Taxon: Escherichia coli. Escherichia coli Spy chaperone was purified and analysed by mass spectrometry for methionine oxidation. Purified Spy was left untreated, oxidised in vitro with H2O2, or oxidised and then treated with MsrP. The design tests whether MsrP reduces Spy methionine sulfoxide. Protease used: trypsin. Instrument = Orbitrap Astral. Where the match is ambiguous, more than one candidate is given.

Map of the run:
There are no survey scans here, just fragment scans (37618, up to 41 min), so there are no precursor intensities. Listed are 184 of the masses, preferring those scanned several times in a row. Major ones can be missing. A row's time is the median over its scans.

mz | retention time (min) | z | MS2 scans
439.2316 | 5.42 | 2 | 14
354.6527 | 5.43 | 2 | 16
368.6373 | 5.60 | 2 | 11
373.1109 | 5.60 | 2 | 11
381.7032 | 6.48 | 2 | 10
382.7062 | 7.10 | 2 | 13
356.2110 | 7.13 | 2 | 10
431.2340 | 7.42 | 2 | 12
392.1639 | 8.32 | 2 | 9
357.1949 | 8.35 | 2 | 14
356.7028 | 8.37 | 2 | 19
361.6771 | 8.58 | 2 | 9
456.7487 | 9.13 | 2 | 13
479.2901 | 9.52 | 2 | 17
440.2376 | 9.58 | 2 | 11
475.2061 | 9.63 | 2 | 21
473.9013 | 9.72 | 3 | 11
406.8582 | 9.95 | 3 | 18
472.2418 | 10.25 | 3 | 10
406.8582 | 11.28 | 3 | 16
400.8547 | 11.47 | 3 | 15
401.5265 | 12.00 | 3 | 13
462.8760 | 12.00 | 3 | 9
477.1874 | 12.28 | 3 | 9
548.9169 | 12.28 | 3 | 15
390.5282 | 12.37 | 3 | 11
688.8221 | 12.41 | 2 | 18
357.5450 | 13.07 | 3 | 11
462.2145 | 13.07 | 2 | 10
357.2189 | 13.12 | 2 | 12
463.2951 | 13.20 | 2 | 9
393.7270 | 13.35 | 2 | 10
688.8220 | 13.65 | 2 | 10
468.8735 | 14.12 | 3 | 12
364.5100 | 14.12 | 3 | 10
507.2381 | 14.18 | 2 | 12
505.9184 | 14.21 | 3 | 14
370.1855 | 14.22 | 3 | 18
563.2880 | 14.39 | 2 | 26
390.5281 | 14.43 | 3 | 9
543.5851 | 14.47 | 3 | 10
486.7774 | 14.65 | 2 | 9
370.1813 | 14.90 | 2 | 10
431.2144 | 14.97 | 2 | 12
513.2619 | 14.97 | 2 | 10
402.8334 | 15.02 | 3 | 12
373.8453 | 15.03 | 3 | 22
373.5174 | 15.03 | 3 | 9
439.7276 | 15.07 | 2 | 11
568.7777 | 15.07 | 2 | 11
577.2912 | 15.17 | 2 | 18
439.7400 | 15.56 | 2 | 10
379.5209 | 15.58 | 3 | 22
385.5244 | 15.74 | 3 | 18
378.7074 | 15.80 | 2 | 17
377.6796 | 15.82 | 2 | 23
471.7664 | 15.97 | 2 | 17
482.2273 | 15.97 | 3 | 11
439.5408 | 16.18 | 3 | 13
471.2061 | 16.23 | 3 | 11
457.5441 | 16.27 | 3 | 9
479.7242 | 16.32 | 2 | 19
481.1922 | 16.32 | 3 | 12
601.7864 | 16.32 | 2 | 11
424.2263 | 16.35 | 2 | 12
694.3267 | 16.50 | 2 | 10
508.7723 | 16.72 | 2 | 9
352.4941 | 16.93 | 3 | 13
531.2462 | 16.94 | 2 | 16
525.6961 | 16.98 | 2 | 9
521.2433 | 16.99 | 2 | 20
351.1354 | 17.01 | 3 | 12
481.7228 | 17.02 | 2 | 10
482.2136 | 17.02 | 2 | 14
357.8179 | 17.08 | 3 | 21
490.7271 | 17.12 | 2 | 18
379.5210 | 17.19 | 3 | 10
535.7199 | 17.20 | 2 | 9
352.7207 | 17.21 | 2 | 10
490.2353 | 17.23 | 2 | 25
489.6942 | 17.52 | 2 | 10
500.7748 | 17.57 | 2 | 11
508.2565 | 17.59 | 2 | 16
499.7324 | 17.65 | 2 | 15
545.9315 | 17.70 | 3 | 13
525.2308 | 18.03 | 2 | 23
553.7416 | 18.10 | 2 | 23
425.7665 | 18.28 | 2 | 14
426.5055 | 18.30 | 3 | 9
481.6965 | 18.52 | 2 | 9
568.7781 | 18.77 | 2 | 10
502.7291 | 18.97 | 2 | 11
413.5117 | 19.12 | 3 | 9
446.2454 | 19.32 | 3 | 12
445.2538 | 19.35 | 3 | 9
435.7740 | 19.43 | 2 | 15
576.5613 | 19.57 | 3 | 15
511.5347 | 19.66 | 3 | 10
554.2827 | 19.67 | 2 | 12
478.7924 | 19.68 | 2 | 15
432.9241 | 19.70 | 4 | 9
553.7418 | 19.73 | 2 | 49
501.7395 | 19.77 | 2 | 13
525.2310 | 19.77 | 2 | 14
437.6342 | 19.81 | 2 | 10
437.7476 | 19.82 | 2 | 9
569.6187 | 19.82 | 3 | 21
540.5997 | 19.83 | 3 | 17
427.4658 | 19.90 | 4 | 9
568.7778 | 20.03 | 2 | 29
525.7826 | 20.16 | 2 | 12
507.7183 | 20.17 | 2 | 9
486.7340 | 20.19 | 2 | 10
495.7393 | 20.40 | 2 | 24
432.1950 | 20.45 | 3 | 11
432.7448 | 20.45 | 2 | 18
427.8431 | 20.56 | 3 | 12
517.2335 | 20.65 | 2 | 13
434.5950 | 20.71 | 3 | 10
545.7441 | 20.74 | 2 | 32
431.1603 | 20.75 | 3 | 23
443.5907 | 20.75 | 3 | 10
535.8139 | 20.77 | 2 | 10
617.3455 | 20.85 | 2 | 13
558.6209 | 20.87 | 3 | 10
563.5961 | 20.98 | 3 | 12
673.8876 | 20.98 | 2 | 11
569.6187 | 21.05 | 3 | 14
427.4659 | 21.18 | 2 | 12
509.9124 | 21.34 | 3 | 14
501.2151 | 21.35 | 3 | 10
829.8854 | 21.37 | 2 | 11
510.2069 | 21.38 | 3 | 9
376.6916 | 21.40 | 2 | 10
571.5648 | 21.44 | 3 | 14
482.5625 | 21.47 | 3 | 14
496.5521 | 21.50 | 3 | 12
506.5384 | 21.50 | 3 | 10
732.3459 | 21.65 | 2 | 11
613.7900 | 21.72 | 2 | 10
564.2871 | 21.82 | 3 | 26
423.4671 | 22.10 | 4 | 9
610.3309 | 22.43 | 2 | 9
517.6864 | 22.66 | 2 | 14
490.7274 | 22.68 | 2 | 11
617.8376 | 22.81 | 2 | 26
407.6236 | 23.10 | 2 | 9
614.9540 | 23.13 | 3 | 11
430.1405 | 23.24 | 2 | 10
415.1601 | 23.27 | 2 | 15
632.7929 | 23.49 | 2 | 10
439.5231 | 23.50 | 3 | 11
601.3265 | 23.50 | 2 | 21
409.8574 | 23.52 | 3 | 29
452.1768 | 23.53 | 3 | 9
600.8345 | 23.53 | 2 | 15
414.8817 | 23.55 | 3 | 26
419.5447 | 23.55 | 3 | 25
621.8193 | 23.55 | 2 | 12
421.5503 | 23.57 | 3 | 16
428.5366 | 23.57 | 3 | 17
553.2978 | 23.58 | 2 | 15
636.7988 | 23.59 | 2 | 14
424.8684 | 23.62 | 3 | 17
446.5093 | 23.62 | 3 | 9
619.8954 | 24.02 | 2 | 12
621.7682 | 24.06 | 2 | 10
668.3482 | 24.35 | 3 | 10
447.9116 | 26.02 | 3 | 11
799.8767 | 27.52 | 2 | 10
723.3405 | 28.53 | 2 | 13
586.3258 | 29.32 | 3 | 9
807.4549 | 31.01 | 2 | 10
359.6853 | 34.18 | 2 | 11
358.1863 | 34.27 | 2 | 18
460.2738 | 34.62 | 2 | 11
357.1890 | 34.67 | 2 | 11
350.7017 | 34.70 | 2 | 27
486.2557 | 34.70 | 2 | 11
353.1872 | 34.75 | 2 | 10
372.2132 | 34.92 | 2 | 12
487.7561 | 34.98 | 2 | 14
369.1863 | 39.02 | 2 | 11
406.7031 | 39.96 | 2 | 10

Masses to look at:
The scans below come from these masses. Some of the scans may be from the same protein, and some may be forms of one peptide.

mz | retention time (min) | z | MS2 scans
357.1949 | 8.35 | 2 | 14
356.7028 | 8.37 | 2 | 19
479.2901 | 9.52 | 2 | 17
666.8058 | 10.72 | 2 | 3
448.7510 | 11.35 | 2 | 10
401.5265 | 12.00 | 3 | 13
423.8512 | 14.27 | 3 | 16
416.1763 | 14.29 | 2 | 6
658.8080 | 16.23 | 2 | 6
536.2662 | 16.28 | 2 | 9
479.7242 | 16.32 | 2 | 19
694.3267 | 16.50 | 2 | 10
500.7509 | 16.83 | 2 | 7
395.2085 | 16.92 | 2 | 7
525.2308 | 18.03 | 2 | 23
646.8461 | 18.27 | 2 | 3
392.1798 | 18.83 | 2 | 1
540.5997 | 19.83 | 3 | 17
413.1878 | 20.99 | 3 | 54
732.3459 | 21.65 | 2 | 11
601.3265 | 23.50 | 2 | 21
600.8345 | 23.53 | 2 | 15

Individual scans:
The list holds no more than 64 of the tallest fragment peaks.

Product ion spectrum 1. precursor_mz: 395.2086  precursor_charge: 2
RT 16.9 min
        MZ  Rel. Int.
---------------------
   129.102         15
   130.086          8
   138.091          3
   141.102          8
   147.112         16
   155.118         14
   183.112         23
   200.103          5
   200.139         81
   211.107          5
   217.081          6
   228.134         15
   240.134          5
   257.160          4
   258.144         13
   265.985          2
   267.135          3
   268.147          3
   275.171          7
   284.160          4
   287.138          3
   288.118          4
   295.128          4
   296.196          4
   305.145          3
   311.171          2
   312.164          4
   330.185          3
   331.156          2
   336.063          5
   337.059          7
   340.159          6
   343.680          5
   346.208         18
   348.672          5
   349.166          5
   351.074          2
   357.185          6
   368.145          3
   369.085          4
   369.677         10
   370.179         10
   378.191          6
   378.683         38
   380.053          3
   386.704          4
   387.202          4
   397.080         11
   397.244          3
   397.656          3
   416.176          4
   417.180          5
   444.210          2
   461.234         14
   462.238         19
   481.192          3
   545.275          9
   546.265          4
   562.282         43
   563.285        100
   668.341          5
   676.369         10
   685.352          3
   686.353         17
Possible peptides: {"NLTDAQK": 0.99}
From: Periplasmic chaperone Spy (spy, P77754)
Peaks accounted for: 200.14: a2 | 562.28: y5 | 346.21: y3 | 147.11: y1 | 129.10: y1-H2O | 228.13: b2 | 461.23: y4 | 258.14: y2-NH3 | 130.09: y1-NH3 | 275.17: y2 | 211.11: b2-NH3 | 288.12: int. TDA | 257.16: y2-H2O | 416.18: int. TDAQ | 444.21: b4 | 311.17: b3-H2O

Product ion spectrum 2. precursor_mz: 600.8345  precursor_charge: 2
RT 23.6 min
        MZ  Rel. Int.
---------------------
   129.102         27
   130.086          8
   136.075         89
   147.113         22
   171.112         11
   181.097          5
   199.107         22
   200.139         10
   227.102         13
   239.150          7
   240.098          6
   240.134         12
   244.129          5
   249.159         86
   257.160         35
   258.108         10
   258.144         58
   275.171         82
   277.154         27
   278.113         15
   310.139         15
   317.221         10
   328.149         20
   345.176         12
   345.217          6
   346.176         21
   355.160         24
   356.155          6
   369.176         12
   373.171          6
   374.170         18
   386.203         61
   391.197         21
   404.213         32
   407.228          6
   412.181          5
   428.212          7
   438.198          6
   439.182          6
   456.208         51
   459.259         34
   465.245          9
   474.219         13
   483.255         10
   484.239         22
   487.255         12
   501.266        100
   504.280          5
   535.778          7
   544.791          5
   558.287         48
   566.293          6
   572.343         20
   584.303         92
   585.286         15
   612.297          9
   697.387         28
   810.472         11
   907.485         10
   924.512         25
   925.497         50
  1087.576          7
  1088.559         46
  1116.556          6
Possible peptides: {"IYNILT(-h2o)PEQK": 0.90}
From: Periplasmic chaperone Spy (spy, P77754)
Peaks accounted for: 501.27: y4 | 584.30: y5 | 136.08: imm Y | 249.16: a2 | 275.17: y2 | 386.20: y3-H2O | 258.14: y2-NH3 | 257.16: y2-H2O | 404.21: y3 | 697.39: y6 | 277.15: b2 | 129.10: y1-H2O | 924.51: y8 | 355.16: int. PEQ | 147.11: y1 | 199.11: int. PE-CO | 484.24: y4-NH3 | 391.20: b3 | 374.17: b3-NH3 | 310.14: int. T(-h2o)PE | 278.11: int. YN | 227.10: int. PE | 487.26: b4-NH3 | 810.47: y7 | 258.11: int. EQ | 483.26: y4-H2O | 907.49: y8-NH3 | 130.09: y1-NH3 | 535.78: y9-NH3++ | 1087.58: y9 | 240.10: int. EQ-H2O | 438.20: int. T(-h2o)PEQ | 566.29: y5-H2O | 181.10: int. T(-h2o)P | 504.28: b4

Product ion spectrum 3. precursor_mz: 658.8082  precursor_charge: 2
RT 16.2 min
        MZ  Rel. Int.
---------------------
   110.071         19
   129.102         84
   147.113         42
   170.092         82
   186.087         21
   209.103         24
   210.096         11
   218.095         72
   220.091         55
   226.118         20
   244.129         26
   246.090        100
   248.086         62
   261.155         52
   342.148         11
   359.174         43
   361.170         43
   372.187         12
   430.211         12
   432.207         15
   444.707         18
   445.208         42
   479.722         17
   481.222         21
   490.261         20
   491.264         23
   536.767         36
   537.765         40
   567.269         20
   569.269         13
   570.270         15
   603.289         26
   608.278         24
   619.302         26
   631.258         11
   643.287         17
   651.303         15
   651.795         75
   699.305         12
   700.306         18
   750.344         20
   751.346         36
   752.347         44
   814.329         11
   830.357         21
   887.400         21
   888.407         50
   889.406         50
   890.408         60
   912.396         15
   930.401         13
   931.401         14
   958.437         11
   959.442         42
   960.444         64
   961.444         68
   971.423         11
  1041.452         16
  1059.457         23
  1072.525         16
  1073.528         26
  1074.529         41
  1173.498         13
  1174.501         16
Possible peptides: {"NMLAHMETQNK": 0.99}
From: Periplasmic chaperone Spy (spy, P77754)
Peaks accounted for: 246.09: b2 | 129.10: y1-H2O | 218.10: a2 | 261.16: y2 | 359.17: b3 | 147.11: y1 | 244.13: y2-NH3 | 619.30: y5 | 887.40: y7 | 750.34: y6 | 567.27: b5 | 490.26: y4 | 110.07: imm H | 479.72: y8++ | 430.21: b4 | 372.19: y3-NH3 | 958.44: y8 | 342.15: b3-NH3

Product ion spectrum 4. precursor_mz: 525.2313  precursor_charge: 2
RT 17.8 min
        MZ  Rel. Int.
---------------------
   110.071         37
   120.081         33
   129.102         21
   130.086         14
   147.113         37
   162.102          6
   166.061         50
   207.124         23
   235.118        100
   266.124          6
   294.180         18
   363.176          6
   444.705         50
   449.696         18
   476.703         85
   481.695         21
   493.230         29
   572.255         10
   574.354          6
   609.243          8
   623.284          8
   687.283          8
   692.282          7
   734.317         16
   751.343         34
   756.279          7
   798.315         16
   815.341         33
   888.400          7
Possible peptides: {"PHQDMM(ox)FK": 0.85, "PHQDM(ox)MFK": 0.15}
From: Periplasmic chaperone Spy (spy, P77754)
Peaks accounted for (first sequence): 235.12: b2 | 476.70: y7++ | 444.71: y7-CH4SO++ | 110.07: imm H | 147.11: y1 | 751.34: y6-CH4SO | 815.34: y6 | 120.08: imm F | 493.23: parent-CH4SO++ | 207.12: a2 | 129.10: y1-H2O | 294.18: y2 | 798.32: y6-NH3 | 130.09: y1-NH3 | 572.26: y4 | 623.28: y5-CH4SO | 687.28: y5 | 609.24: b5 | 692.28: b6-CH4SO | 756.28: b6 | 888.40: y7-CH4SO | 266.12: int. HQ | 363.18: b3

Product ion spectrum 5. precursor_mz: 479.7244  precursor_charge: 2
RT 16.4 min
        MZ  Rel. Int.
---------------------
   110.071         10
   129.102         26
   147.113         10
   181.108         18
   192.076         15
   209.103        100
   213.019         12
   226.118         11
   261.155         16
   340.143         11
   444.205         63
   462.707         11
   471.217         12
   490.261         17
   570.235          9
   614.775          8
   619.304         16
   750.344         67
Compared with scan 3, this peptide measures about 358.17 Da lighter. Recurring here: that scan's y1, y2, y4, y5 and y6. Shifted by that mass: scan 3's b5 to 209.10 (b2 here).
Possible peptides: {"AHMETQNK": 0.99}
From: Periplasmic chaperone Spy (spy, P77754)
Peaks accounted for: 209.10: b2 | 750.34: y6 | 444.21: y7++ | 129.10: y1-H2O | 181.11: a2 | 490.26: y4 | 619.30: y5 | 261.16: y2 | 340.14: b3 | 147.11: y1 | 110.07: imm H | 570.24: b5

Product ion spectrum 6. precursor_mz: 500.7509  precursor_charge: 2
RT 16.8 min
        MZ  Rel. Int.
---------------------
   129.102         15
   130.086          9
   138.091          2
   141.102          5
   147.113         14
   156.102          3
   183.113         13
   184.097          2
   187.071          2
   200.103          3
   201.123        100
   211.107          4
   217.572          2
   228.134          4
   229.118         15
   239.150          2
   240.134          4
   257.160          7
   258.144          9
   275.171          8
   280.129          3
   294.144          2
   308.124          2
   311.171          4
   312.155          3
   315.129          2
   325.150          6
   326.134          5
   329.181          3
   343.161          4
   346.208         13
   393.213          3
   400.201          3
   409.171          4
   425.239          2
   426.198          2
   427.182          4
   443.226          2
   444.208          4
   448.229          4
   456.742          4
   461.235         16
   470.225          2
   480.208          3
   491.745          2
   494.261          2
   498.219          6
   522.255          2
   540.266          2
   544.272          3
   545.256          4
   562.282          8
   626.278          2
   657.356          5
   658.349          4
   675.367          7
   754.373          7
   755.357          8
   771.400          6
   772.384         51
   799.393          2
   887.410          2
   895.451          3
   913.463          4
Compared with scan 1, this peptide measures about 211.08 Da heavier. Recurring here: that scan's y1, y2, y3, y4 and y5.
Possible peptides: {"DLN(-nh3)LTDAQK": 0.75}
From: Periplasmic chaperone Spy (spy, P77754), if the peptide is right
Peaks accounted for: 201.12: a2 | 772.38: y7 | 461.24: y4 | 229.12: b2 | 129.10: y1-H2O | 147.11: y1 | 346.21: y3 | 258.14: y2-NH3 | 130.09: y1-NH3 | 562.28: y5 | 755.36: y7-NH3 | 275.17: y2 | 754.37: y7-H2O | 675.37: y6 | 257.16: y2-H2O | 326.13: b3 | 657.36: y6-H2O | 545.26: y5-NH3 | 427.18: int. N(-nh3)LTD | 211.11: b2-H2O | 444.21: y4-NH3 | 312.16: int. N(-nh3)LT | 329.18: y3-NH3 | 544.27: y5-H2O | 200.10: int. AQ | 294.14: int. N(-nh3)LT-H2O | 308.12: b3-H2O | 443.23: y4-H2O | 540.27: b5 | 522.26: b5-H2O | 315.13: int. DAQ | 491.75: parent-H2O++ | 187.07: int. DA | 425.24: int. LN(-nh3)LT

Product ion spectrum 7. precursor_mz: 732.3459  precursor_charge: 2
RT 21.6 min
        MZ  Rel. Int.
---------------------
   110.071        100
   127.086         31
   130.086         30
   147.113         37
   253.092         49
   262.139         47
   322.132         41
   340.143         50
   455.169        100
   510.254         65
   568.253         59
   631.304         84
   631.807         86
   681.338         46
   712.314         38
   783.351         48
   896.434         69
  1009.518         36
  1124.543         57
Possible peptides: {"AMHDIIASDTFDK": 0.99}
From: Periplasmic chaperone Spy (spy, P77754)
Peaks accounted for: 455.17: b4 | 110.07: imm H | 631.81: y11++ isotope | 631.30: y11++ | 896.43: y8 | 510.25: y4 | 568.25: b5 | 1124.54: y10 | 340.14: b3 | 253.09: int. HD | 783.35: y7 | 262.14: y2 | 681.34: b6 | 322.13: b3-H2O | 712.31: y6 | 147.11: y1 | 1009.52: y9 | 130.09: y1-NH3

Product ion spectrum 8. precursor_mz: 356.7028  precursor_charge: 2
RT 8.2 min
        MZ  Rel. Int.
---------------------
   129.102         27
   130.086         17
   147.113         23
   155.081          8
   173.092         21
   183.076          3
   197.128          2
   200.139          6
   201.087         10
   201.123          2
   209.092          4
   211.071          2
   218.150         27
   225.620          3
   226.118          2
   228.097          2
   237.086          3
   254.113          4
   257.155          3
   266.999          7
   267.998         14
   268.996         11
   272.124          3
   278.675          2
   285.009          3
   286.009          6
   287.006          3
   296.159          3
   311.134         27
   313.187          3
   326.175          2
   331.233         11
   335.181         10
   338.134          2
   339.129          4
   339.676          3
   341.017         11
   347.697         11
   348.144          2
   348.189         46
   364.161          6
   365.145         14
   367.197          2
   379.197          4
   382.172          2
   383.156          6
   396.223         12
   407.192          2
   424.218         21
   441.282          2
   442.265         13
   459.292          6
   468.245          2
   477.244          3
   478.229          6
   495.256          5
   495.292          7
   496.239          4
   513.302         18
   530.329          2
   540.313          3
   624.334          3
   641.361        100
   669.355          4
Possible peptides: {"AE(-h2o)AQIAK": 0.90}
From: Periplasmic chaperone Spy (spy, P77754)
Peaks accounted for: 641.36: y6 | 348.19: parent-NH3++ | 311.13: int. E(-h2o)AQ | 218.15: y2 | 129.10: y1-H2O | 147.11: y1 | 424.22: int. E(-h2o)AQI | 513.30: y5-NH3 | 130.09: y1-NH3 | 365.15: b4-NH3 | 442.27: y4-NH3 | 331.23: y3 | 347.70: parent-H2O++ | 155.08: a2 | 200.14: y2-H2O | 478.23: b5-NH3 | 459.29: y4 | 364.16: b4-H2O | 495.26: b5 | 254.11: b3 | 183.08: b2 | 313.19: int. AQI | 624.33: y6-NH3 | 257.16: y5-NH3++ | 477.24: b5-H2O | 382.17: b4 | 226.12: a3 | 441.28: y4-H2O | 530.33: y5 | 201.12: y2-NH3

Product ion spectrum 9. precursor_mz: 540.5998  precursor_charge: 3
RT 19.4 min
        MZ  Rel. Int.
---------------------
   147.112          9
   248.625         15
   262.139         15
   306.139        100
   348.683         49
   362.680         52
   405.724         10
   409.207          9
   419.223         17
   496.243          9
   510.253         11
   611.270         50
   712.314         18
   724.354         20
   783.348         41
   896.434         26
Compared with scan 7, the neutral mass is about 156.10 Da heavier. Shared peaks include that scan's y1, y2, y4, y6, y7 and y8. Shifted by that mass: scan 7's b3 to 496.24 (b4 here), b4 to 611.27 (b5 here), b5 to 724.35 (b6 here).
Possible peptides: {"RAMHDIIASDTFDK": 0.99}
From: Periplasmic chaperone Spy (spy, P77754)
Peaks accounted for: 306.14: b5++ | 362.68: b6++ | 611.27: b5 | 783.35: y7 | 896.43: y8 | 724.35: b6 | 712.31: y6 | 419.22: b7++ | 248.63: b4++ | 262.14: y2 | 510.25: y4 | 496.24: b4 | 147.11: y1 | 409.21: y3

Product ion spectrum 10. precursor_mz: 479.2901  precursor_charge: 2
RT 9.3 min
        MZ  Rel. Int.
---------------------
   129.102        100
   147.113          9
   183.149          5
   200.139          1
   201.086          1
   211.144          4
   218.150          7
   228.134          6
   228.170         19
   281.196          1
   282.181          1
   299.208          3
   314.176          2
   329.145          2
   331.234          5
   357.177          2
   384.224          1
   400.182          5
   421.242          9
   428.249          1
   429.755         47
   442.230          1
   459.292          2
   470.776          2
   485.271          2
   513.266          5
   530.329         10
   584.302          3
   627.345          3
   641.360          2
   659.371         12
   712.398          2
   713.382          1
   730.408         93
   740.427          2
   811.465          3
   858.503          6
Relative to scan 8, the neutral mass is about 245.17 Da heavier. Recurring here: that scan's y1, y2, y3, y4 and y5. Moved by the same mass: that scan's b2 to 428.25 (b4 here), b4 to 627.35 (b6 here), b5 to 740.43 (b7 here).
Possible peptides: {"VKAEAQIAK": 0.99}
From: Periplasmic chaperone Spy (spy, P77754)
Peaks accounted for: 129.10: y1-H2O | 730.41: y7 | 429.76: y8++ | 228.17: b2 | 659.37: y6 | 530.33: y5 | 147.11: y1 | 421.24: y8-NH3++ | 218.15: y2 | 858.50: y8 | 400.18: int. AEAQ | 331.23: y3 | 211.14: b2-NH3 | 811.47: b8 | 299.21: b3 | 627.35: b6 | 712.40: y7-H2O | 314.18: b6++ | 641.36: y6-H2O | 740.43: b7 | 470.78: parent-NH3++ | 329.15: int. EAQ | 459.29: y4 | 200.14: y2-H2O | 428.25: b4 | 442.23: int. EAQI | 281.20: b3-H2O | 384.22: int. AQIA | 713.38: y7-NH3 | 201.09: int. AE | 282.18: b3-NH3

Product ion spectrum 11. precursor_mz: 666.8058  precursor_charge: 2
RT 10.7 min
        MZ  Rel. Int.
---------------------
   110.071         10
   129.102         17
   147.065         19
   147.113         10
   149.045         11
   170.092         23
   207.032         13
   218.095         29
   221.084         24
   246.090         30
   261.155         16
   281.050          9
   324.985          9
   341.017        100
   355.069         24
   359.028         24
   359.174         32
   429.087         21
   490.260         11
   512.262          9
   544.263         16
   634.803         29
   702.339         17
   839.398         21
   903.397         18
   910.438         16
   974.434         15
Compared with scan 3, the neutral mass is about 16.00 Da heavier. Shared peaks include that scan's b2, b3, y1, y2 and y4. Moved by the same mass: that scan's y7 to 903.40, y8 to 974.43.
Possible peptides: {"NMLAHM(ox)ETQNK": 0.98}
From: Periplasmic chaperone Spy (spy, P77754)
Peaks accounted for: 359.17: b3 | 246.09: b2 | 218.10: a2 | 634.80: parent-CH4SO++ | 839.40: y7-CH4SO | 903.40: y7 | 702.34: y6-CH4SO | 129.10: y1-H2O | 910.44: y8-CH4SO | 544.26: y9++ | 261.16: y2 | 974.43: y8 | 490.26: y4 | 110.07: imm H | 147.11: y1 | 512.26: y9-CH4SO++

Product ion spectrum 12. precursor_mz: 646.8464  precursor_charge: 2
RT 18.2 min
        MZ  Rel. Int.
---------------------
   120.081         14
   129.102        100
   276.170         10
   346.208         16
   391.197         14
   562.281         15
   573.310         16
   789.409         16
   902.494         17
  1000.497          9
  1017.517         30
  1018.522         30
Possible peptides: {"FKDLNLTDAQK": 0.99}
From: Periplasmic chaperone Spy (spy, P77754)
Peaks accounted for: 129.10: y1-H2O | 1018.52: b9 | 1017.52: y9 | 902.49: y8 | 789.41: y7 | 346.21: y3 | 573.31: y10++ | 562.28: y5 | 391.20: b3 | 120.08: imm F | 276.17: b2

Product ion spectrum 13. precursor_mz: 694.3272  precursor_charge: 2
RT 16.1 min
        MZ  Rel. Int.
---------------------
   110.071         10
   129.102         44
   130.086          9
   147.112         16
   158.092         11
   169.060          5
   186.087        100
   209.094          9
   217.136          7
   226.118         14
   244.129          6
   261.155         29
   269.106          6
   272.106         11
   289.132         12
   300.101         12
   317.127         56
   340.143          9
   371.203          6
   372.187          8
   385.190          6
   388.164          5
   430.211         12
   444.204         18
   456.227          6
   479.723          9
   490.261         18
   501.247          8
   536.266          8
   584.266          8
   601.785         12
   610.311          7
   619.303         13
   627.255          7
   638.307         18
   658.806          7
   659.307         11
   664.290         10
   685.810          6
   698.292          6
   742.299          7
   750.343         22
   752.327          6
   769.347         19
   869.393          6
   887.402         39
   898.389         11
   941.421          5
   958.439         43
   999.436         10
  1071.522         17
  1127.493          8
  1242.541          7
Compared with scan 3, this peptide measures about 71.04 Da heavier. Recurring here: that scan's y1, y2, y4, y5, y6, y7, y8 and y8++. Shifted by that mass: scan 3's b2 to 317.13 (b3 here), b3 to 430.21 (b4 here), b4 to 501.25 (b5 here), b5 to 638.31 (b6 here).
Possible peptides: {"ANMLAHMETQNK": 0.99}
From: Periplasmic chaperone Spy (spy, P77754)
Peaks accounted for: 186.09: b2 | 317.13: b3 | 129.10: y1-H2O | 958.44: y8 | 887.40: y7 | 261.16: y2 | 750.34: y6 | 769.35: b7 | 638.31: b6 | 490.26: y4 | 444.20: y7++ | 1071.52: y9 | 147.11: y1 | 619.30: y5 | 601.79: y10++ | 430.21: b4 | 289.13: a3 | 300.10: b3-NH3 | 158.09: a2 | 898.39: b8 | 659.31: y11++ isotope | 110.07: imm H | 999.44: b9 | 340.14: int. AHM | 479.72: y8++ | 130.09: y1-NH3 | 372.19: y3-NH3 | 1127.49: b10 | 501.25: b5 | 536.27: y9++ | 658.81: y11++ | 610.31: a6 | 244.13: y2-NH3 | 752.33: b7-NH3 | 869.39: y7-H2O | 685.81: parent-NH3++ | 269.11: int. HM | 371.20: y3-H2O | 941.42: y8-NH3 | 169.06: b2-NH3

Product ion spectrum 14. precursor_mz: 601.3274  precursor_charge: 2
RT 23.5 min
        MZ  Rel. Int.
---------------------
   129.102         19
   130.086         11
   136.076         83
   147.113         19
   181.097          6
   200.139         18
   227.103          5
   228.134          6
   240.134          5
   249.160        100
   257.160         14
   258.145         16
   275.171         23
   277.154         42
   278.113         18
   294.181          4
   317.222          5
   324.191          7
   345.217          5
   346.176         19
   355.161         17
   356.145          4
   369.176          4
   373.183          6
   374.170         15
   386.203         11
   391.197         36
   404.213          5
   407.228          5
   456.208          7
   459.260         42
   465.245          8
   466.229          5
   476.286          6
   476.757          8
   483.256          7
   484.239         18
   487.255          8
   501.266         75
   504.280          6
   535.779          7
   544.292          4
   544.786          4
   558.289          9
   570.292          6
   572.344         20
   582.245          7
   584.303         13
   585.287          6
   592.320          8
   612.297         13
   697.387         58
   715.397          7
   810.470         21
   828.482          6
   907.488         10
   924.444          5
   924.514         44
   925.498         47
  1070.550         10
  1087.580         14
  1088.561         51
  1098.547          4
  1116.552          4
Against scan 2, this peptide measures about 0.99 Da heavier. The peaks in common include that scan's b2, y1, y2, y3 and y4. Shifted by that mass: scan 2's y8 to 925.50, y9 to 1088.56.
Possible peptides: {"IYN(-nh3)ILTPEQK": 0.75}
From: Periplasmic chaperone Spy (spy, P77754), if the peptide is right
Peaks accounted for: 249.16: a2 | 136.08: imm Y | 501.27: y4 | 697.39: y6-H2O | 1088.56: y9 | 925.50: y8 | 277.15: b2 | 459.26: a4 | 275.17: y2 | 810.47: y7-H2O | 346.18: a3 | 129.10: y1-H2O | 147.11: y1 | 484.24: y4-NH3 | 355.16: int. PEQ | 258.15: y2-NH3 | 374.17: b3 | 257.16: y2-H2O | 584.30: y5-H2O | 130.09: y1-NH3 | 386.20: y3-H2O | 1070.55: y9-H2O | 907.49: y8-H2O | 592.32: parent-H2O++ | 487.26: b4 | 715.40: y6 | 324.19: int. N(-nh3)IL | 535.78: y9-H2O++ | 456.21: int. TPEQ | 483.26: y4-H2O | 828.48: y7 | 585.29: y5-NH3 | 404.21: y3 | 227.10: int. PE | 544.79: y9++

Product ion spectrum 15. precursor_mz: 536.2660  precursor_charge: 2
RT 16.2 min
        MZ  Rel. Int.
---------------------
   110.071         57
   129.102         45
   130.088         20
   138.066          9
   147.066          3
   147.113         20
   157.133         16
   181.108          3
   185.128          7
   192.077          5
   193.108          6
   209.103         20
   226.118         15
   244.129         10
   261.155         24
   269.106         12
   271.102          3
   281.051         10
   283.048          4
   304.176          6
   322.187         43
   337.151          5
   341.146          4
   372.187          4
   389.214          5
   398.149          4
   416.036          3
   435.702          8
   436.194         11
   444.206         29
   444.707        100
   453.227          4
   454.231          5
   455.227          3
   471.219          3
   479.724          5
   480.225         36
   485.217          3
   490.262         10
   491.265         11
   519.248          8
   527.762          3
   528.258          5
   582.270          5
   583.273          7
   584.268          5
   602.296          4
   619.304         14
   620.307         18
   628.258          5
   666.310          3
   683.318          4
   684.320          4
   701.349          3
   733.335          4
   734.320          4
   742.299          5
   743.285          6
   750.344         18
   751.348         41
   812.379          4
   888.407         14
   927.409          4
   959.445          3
Compared with scan 5, this peptide measures about 113.08 Da heavier. Recurring here: scan 5's y1, y2, y4, y5, y6 and y7++. Moved by the same mass: that scan's b2 to 322.19 (b3 here), b3 to 453.23 (b4 here), b5 to 683.32 (b6 here).
Possible peptides: {"LAHMETQNK": 0.99}
From: Periplasmic chaperone Spy (spy, P77754)
Peaks accounted for: 110.07: imm H | 129.10: y1-H2O | 322.19: b3 | 444.21: y7++ | 261.16: y2 | 130.09: y1-NH3 | 147.11: y1 | 750.34: y6 | 157.13: a2 | 619.30: y5 | 244.13: y2-NH3 | 490.26: y4 | 185.13: b2 | 304.18: b3-H2O | 582.27: b5 | 389.21: y3 | 479.72: y8++ | 453.23: b4 | 372.19: y3-NH3 | 683.32: b6 | 398.15: int. HME

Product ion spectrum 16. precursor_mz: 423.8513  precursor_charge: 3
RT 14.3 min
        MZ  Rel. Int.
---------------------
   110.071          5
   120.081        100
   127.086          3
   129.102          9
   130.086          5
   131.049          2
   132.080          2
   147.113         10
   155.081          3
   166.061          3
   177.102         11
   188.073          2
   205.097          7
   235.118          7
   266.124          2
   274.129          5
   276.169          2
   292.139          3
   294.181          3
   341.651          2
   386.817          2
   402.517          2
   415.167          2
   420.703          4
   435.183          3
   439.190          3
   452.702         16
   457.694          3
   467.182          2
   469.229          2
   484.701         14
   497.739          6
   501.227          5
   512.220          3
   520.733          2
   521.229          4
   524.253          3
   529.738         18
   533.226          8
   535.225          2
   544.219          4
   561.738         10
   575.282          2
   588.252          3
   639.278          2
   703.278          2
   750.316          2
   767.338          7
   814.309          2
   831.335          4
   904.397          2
Possible peptides: {"FGPHQDM(ox)M(ox)FK": 0.99}
From: Periplasmic chaperone Spy (spy, P77754)
Peaks accounted for: 120.08: imm F | 529.74: y9-CH4SO++ | 452.70: y7-CH4SO++ | 484.70: y7++ | 177.10: a2 | 561.74: y9++ | 147.11: y1 | 129.10: y1-H2O | 533.23: y8++ | 767.34: y6-CH4SO | 205.10: b2 | 235.12: int. PH | 110.07: imm H | 501.23: y8-CH4SO++ | 130.09: y1-NH3 | 831.34: y6 | 127.09: int. GP-CO | 588.25: y4 | 292.14: int. GPH | 294.18: y2 | 524.25: y4-CH4SO | 155.08: int. GP | 639.28: y5-CH4SO | 276.17: y2-H2O | 904.40: y7-CH4SO | 415.17: b7++ | 703.28: y5 | 341.65: b6++ | 402.52: parent-CH4SO+++ | 814.31: y6-NH3 | 266.12: int. HQ

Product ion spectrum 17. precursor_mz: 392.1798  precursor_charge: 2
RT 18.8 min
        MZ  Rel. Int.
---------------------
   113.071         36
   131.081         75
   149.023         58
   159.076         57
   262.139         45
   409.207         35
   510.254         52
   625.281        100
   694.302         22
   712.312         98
Compared with scan 7, this peptide measures about 680.33 Da lighter. Shared peaks include that scan's y2, y4 and y6.
Possible peptides: {"ASDTFDK": 0.99}
From: Periplasmic chaperone Spy (spy, P77754)
Peaks accounted for: 625.28: y5 | 712.31: y6 | 131.08: a2 | 159.08: b2 | 510.25: y4 | 262.14: y2 | 409.21: y3 | 694.30: y6-H2O

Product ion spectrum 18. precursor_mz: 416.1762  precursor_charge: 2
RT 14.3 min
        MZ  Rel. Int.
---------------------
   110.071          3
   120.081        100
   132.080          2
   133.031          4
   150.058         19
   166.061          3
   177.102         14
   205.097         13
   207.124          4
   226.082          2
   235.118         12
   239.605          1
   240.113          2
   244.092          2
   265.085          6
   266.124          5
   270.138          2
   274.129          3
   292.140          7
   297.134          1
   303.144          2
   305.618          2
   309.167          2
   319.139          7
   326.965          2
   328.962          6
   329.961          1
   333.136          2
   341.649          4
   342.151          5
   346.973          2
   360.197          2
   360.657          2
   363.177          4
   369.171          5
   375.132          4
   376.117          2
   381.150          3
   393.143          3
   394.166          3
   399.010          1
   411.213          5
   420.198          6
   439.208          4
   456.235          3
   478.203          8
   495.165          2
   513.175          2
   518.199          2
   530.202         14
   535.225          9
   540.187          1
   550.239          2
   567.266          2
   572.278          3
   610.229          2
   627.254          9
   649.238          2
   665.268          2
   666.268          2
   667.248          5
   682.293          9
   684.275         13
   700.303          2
Relative to scan 16, the neutral mass is about 438.19 Da lighter. Shared peaks include that scan's b2 and b6++. Moved by the same mass: that scan's y4 to 150.06 (y1 here), y5 to 265.09 (y2 here), y6 to 393.14 (y3 here).
Possible peptides: {"FGPHQDM": 0.99}
From: Periplasmic chaperone Spy (spy, P77754)
Peaks accounted for: 120.08: imm F | 150.06: y1 | 530.20: y4 | 177.10: a2 | 684.28: y6 | 205.10: b2 | 235.12: int. PH | 682.29: b6 | 627.25: y5 | 478.20: int. PHQD | 292.14: int. GPH | 420.20: int. GPHQ | 265.09: y2 | 266.12: int. HQ | 411.21: a4 | 667.25: y6-NH3 | 341.65: b6++ | 375.13: y3-H2O | 439.21: b4 | 207.12: int. PH-CO | 363.18: int. PHQ | 110.07: imm H | 381.15: int. HQD | 393.14: y3 | 244.09: int. QD | 513.18: y4-NH3 | 666.27: y6-H2O | 567.27: b5 | 376.12: y3-NH3 | 305.62: y5-NH3++ | 665.27: b6-NH3 | 610.23: y5-NH3 | 550.24: b5-NH3 | 333.14: b6-NH3++

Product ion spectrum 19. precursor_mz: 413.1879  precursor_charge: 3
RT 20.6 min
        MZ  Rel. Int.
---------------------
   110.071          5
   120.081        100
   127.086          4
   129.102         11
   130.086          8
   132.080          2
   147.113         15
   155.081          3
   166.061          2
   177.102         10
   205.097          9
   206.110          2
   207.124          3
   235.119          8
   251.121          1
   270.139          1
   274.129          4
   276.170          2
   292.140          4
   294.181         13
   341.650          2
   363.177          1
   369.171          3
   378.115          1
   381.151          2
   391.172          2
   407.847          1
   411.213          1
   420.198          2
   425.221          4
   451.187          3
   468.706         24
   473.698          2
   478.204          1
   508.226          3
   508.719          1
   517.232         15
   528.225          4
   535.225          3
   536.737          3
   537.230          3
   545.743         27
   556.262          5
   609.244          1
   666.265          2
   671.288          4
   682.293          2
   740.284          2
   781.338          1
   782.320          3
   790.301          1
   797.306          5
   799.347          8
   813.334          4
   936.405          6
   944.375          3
Relative to scan 16, this peptide measures about 31.99 Da lighter. Shared peaks include that scan's b2, b6++, y1 and y2. Moved by the same mass, divided by the ion's charge: that scan's y4 to 556.26, y5 to 671.29, y6 to 799.35, y7++ to 468.71, y8++ to 517.23.
Possible peptides: {"FGPHQDMMFK": 0.99}
From: Periplasmic chaperone Spy (spy, P77754)
Peaks accounted for: 120.08: imm F | 545.74: y9++ | 468.71: y7++ | 147.11: y1 | 517.23: y8++ | 294.18: y2 | 129.10: y1-H2O | 177.10: a2 | 205.10: b2 | 130.09: y1-NH3 | 235.12: int. PH | 799.35: y6 | 936.41: y7 | 110.07: imm H | 556.26: y4 | 425.22: y3 | 127.09: int. GP-CO | 671.29: y5 | 292.14: int. GPH | 813.33: b7 | 155.08: int. GP | 782.32: y6-NH3 | 207.12: int. PH-CO | 944.38: b8 | 508.23: y8-H2O++ | 536.74: y9-H2O++ | 341.65: b6++ | 276.17: y2-H2O | 391.17: y6-H2O++ | 682.29: b6 | 381.15: int. HQD | 420.20: int. GPHQ | 740.28: int. PHQDMM | 478.20: int. PHQD | 609.24: int. PHQDM | 508.72: y8-NH3++ | 781.34: y6-H2O | 363.18: int. PHQ | 378.12: int. DMM

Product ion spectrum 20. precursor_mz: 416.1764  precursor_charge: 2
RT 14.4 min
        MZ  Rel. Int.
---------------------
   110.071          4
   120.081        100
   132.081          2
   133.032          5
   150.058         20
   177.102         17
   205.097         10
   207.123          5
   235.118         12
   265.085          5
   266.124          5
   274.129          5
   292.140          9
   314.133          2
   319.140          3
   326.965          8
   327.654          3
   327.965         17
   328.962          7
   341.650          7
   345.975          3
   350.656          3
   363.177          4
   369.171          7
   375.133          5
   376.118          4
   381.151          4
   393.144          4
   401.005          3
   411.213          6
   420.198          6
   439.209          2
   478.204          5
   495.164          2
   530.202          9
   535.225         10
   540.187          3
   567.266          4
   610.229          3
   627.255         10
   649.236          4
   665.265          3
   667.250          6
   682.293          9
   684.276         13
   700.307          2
Same precursor as scan 18 and at about the same time. The peaks in common include scan 18's b6, b6++, y1, y2, y3, y4, y5 and y6.
Possible peptides: {"FGPHQDM": 0.99}
From: Periplasmic chaperone Spy (spy, P77754)
Peaks accounted for: 120.08: imm F | 150.06: y1 | 177.10: a2 | 684.28: y6 | 235.12: int. PH | 205.10: b2 | 627.26: y5 | 292.14: int. GPH | 682.29: b6 | 530.20: y4 | 341.65: b6++ | 411.21: a4 | 667.25: y6-NH3 | 420.20: int. GPHQ | 266.12: int. HQ | 478.20: int. PHQD | 375.13: y3-H2O | 265.09: y2 | 207.12: int. PH-CO | 393.14: y3 | 363.18: int. PHQ | 567.27: b5 | 381.15: int. HQD | 376.12: y3-NH3 | 110.07: imm H | 610.23: y5-NH3 | 665.27: b6-NH3 | 439.21: b4 | 314.13: y5++

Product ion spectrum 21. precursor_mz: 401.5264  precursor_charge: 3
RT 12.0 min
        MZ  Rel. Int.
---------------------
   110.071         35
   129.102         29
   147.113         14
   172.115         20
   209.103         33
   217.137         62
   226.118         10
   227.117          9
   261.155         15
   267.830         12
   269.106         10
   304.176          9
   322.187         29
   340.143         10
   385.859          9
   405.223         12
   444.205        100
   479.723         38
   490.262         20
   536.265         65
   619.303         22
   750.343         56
Relative to scan 3, this peptide measures about 114.04 Da lighter. Shared peaks include that scan's y1, y2, y4, y5, y6 and y8++.
Possible peptides: {"MLAHMETQNK": 0.99}
From: Periplasmic chaperone Spy (spy, P77754)
Peaks accounted for: 444.21: y7++ | 536.27: y9++ | 217.14: a2 | 750.34: y6 | 479.72: y8++ | 110.07: imm H | 209.10: int. AH | 129.10: y1-H2O | 322.19: int. LAH | 619.30: y5 | 490.26: y4 | 261.16: y2 | 147.11: y1 | 269.11: int. HM | 340.14: int. AHM | 227.12: b4++

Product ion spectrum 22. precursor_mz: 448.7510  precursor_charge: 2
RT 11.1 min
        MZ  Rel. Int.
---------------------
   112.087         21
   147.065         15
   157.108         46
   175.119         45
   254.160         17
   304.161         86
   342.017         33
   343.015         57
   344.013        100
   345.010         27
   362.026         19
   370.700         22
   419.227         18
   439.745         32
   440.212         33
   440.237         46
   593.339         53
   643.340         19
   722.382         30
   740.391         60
Possible peptides: {"RPPLEER": 0.95}
From: Periplasmic chaperone Spy (spy, P77754)
Peaks accounted for: 304.16: y2 | 740.39: y6 | 593.34: b5 | 157.11: y1-H2O | 440.24: parent-NH3++ | 175.12: y1 | 439.75: parent-H2O++ | 722.38: b6 | 370.70: y6++ | 112.09: imm R-NH3 | 643.34: y5 | 254.16: b2

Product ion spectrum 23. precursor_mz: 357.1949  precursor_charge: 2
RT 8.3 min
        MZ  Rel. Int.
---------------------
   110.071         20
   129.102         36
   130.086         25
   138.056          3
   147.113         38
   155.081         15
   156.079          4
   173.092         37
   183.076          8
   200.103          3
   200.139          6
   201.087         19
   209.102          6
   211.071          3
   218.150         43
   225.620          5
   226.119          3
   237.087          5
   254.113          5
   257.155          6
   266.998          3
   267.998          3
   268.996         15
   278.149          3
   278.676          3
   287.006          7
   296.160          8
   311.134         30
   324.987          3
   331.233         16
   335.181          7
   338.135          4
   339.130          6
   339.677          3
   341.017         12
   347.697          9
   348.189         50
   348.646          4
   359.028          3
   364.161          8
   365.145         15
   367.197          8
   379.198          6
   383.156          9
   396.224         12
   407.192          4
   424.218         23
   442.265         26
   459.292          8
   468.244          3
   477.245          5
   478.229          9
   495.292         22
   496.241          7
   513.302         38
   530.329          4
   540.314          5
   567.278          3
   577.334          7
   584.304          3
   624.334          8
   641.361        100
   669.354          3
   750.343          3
Possible peptides: {"AEAQ(-nh3)IAK": 0.45}
From: Periplasmic chaperone Spy (spy, P77754), if the peptide is right
Peaks accounted for: 348.19: parent-H2O++ | 218.15: y2 | 513.30: y5 | 147.11: y1 | 173.09: a2 | 129.10: y1-H2O | 442.27: y4 | 130.09: y1-NH3 | 201.09: b2 | 331.23: y3 | 365.15: b4-H2O | 478.23: b5-H2O | 383.16: b4 | 367.20: int. AQ(-nh3)IA | 296.16: int. AQ(-nh3)I | 183.08: b2-H2O | 624.33: y6-H2O | 496.24: b5 | 200.14: y2-H2O | 257.16: y5++ | 254.11: b3-H2O | 468.24: a5 | 567.28: b6

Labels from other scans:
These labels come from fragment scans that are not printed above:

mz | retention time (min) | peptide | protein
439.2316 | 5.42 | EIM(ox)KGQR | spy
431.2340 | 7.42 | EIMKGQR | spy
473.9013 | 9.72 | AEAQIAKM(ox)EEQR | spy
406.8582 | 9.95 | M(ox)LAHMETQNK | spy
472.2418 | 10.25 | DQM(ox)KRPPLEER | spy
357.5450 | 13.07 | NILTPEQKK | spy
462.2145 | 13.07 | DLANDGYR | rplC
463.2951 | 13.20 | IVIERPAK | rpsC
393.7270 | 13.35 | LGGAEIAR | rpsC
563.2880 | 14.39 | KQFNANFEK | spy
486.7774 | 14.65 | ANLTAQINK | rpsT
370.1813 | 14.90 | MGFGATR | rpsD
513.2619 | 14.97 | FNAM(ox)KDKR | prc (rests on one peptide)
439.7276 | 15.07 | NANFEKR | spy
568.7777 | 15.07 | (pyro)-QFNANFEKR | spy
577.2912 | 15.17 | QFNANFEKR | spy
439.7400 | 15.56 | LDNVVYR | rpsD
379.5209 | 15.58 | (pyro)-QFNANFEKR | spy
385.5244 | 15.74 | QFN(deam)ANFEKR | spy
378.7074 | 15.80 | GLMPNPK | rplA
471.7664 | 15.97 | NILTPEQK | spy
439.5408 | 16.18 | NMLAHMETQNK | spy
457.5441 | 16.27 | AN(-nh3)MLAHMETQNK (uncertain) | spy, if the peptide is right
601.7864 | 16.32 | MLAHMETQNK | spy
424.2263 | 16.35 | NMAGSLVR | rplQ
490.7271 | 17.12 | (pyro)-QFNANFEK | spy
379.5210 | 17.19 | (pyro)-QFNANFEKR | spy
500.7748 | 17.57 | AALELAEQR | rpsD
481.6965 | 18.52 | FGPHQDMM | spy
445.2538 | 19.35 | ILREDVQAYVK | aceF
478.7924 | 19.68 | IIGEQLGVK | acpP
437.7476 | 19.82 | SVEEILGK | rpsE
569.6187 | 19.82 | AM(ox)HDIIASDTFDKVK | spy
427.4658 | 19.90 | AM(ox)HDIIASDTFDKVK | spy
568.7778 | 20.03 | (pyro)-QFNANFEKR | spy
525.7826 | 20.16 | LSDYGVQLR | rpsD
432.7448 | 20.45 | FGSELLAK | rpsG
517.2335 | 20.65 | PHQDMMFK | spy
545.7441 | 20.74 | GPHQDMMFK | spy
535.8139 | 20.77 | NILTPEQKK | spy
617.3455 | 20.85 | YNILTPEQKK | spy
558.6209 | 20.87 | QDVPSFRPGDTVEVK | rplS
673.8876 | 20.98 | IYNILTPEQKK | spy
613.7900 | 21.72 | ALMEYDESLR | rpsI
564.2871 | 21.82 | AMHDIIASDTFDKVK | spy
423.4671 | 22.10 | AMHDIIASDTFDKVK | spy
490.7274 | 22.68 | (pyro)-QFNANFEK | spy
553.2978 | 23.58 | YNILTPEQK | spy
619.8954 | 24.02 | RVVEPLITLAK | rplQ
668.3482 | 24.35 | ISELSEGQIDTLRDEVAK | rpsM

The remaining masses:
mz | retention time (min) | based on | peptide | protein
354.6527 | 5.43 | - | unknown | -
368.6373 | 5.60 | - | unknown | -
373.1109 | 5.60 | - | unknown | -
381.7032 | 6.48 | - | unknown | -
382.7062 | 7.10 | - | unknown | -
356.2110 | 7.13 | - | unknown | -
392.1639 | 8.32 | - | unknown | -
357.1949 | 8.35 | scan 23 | AEAQ(-nh3)IAK (only a guess) | spy, if the peptide is right
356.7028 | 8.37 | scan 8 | AE(-h2o)AQIAK | spy
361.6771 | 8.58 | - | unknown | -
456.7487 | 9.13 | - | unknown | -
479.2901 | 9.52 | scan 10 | VKAEAQIAK | spy
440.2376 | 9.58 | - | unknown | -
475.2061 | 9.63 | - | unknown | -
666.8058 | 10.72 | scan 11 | NMLAHM(ox)ETQNK | spy
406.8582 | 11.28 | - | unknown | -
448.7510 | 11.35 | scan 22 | RPPLEER | spy
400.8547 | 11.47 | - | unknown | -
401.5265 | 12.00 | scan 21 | MLAHMETQNK | spy
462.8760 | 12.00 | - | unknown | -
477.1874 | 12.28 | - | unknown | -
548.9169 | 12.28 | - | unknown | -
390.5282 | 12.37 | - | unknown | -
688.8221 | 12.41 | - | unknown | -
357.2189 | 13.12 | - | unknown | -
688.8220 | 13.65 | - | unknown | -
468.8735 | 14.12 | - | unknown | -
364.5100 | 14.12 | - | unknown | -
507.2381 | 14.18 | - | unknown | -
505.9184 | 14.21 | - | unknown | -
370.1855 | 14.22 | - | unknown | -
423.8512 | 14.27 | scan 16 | FGPHQDM(ox)M(ox)FK | spy
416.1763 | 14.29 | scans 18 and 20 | FGPHQDM | spy
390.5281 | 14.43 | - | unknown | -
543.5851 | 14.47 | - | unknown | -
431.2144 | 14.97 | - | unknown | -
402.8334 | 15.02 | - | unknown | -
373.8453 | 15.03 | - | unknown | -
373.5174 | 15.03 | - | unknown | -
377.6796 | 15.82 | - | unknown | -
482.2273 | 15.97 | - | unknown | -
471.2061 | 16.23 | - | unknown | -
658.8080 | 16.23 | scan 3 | NMLAHMETQNK | spy
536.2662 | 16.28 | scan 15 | LAHMETQNK | spy
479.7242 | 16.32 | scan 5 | AHMETQNK | spy
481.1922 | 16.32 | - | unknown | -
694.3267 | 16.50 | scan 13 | ANMLAHMETQNK | spy
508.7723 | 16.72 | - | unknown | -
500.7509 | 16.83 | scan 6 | DLN(-nh3)LTDAQK (uncertain) | spy, if the peptide is right
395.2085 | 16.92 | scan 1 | NLTDAQK | spy
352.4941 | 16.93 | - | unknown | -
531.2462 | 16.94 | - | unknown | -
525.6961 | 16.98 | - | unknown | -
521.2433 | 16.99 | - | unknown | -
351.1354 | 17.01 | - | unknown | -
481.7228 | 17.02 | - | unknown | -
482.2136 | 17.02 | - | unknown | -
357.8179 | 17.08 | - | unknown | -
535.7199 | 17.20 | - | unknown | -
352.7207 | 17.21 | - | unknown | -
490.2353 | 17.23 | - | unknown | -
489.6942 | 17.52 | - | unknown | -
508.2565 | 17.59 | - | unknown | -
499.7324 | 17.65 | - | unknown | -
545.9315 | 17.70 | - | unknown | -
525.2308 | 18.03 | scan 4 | PHQDMM(ox)FK (site uncertain) | spy
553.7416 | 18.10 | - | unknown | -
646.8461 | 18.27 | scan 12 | FKDLNLTDAQK | spy
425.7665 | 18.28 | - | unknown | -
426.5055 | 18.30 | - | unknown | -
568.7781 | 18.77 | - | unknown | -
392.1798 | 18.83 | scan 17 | ASDTFDK | spy
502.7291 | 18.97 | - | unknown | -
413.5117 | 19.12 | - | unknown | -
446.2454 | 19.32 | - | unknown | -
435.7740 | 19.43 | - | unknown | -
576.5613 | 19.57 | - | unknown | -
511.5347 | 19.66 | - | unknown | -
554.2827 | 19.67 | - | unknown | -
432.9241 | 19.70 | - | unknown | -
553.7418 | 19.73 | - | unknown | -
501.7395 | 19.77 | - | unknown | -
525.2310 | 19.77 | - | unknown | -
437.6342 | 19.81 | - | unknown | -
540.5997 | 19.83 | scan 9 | RAMHDIIASDTFDK | spy
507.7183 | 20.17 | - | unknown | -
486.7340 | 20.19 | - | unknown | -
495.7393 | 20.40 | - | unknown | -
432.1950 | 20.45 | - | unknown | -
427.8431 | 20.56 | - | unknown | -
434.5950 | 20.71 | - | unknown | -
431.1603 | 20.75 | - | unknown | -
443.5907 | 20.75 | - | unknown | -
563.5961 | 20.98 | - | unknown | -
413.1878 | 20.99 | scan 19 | FGPHQDMMFK | spy
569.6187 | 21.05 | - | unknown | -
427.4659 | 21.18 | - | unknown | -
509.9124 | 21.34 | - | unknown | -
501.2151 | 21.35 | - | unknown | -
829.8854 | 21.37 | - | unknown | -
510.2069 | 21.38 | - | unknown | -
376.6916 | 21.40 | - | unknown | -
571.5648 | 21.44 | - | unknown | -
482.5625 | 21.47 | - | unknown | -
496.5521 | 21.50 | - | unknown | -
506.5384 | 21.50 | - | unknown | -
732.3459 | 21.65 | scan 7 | AMHDIIASDTFDK | spy
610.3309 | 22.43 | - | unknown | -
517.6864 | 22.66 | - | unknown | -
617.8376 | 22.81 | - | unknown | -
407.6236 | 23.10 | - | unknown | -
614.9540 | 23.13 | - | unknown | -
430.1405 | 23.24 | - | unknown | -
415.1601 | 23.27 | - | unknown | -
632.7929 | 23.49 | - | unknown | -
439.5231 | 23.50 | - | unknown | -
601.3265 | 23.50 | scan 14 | IYN(-nh3)ILTPEQK (uncertain) | spy, if the peptide is right
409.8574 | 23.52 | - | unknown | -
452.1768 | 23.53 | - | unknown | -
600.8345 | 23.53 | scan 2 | IYNILT(-h2o)PEQK | spy
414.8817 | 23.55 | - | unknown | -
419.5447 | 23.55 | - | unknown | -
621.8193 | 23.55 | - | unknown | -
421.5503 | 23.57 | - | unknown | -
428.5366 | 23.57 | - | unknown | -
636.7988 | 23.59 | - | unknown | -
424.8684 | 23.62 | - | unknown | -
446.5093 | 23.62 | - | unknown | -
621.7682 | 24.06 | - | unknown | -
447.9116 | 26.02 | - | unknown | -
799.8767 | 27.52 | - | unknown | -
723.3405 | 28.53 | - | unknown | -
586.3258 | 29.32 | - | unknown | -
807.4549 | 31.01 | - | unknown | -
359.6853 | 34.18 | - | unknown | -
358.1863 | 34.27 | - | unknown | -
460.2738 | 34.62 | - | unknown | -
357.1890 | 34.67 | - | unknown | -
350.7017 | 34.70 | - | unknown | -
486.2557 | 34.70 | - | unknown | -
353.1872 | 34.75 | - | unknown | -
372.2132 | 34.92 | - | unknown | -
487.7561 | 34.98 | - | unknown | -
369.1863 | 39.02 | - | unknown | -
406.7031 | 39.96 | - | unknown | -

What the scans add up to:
- Scans 1, 2, 3, 4, 5, 7, 8, 9, 10, 11, 12, 13, 15, 16, 17, 18, 19, 20, 21 and 22: 17 peptides of Periplasmic chaperone Spy (spy, P77754). These scans cover residues 44-62, 78-107 and 114-135 of its 161 residues. Scans 6, 14 and 23 may belong here too.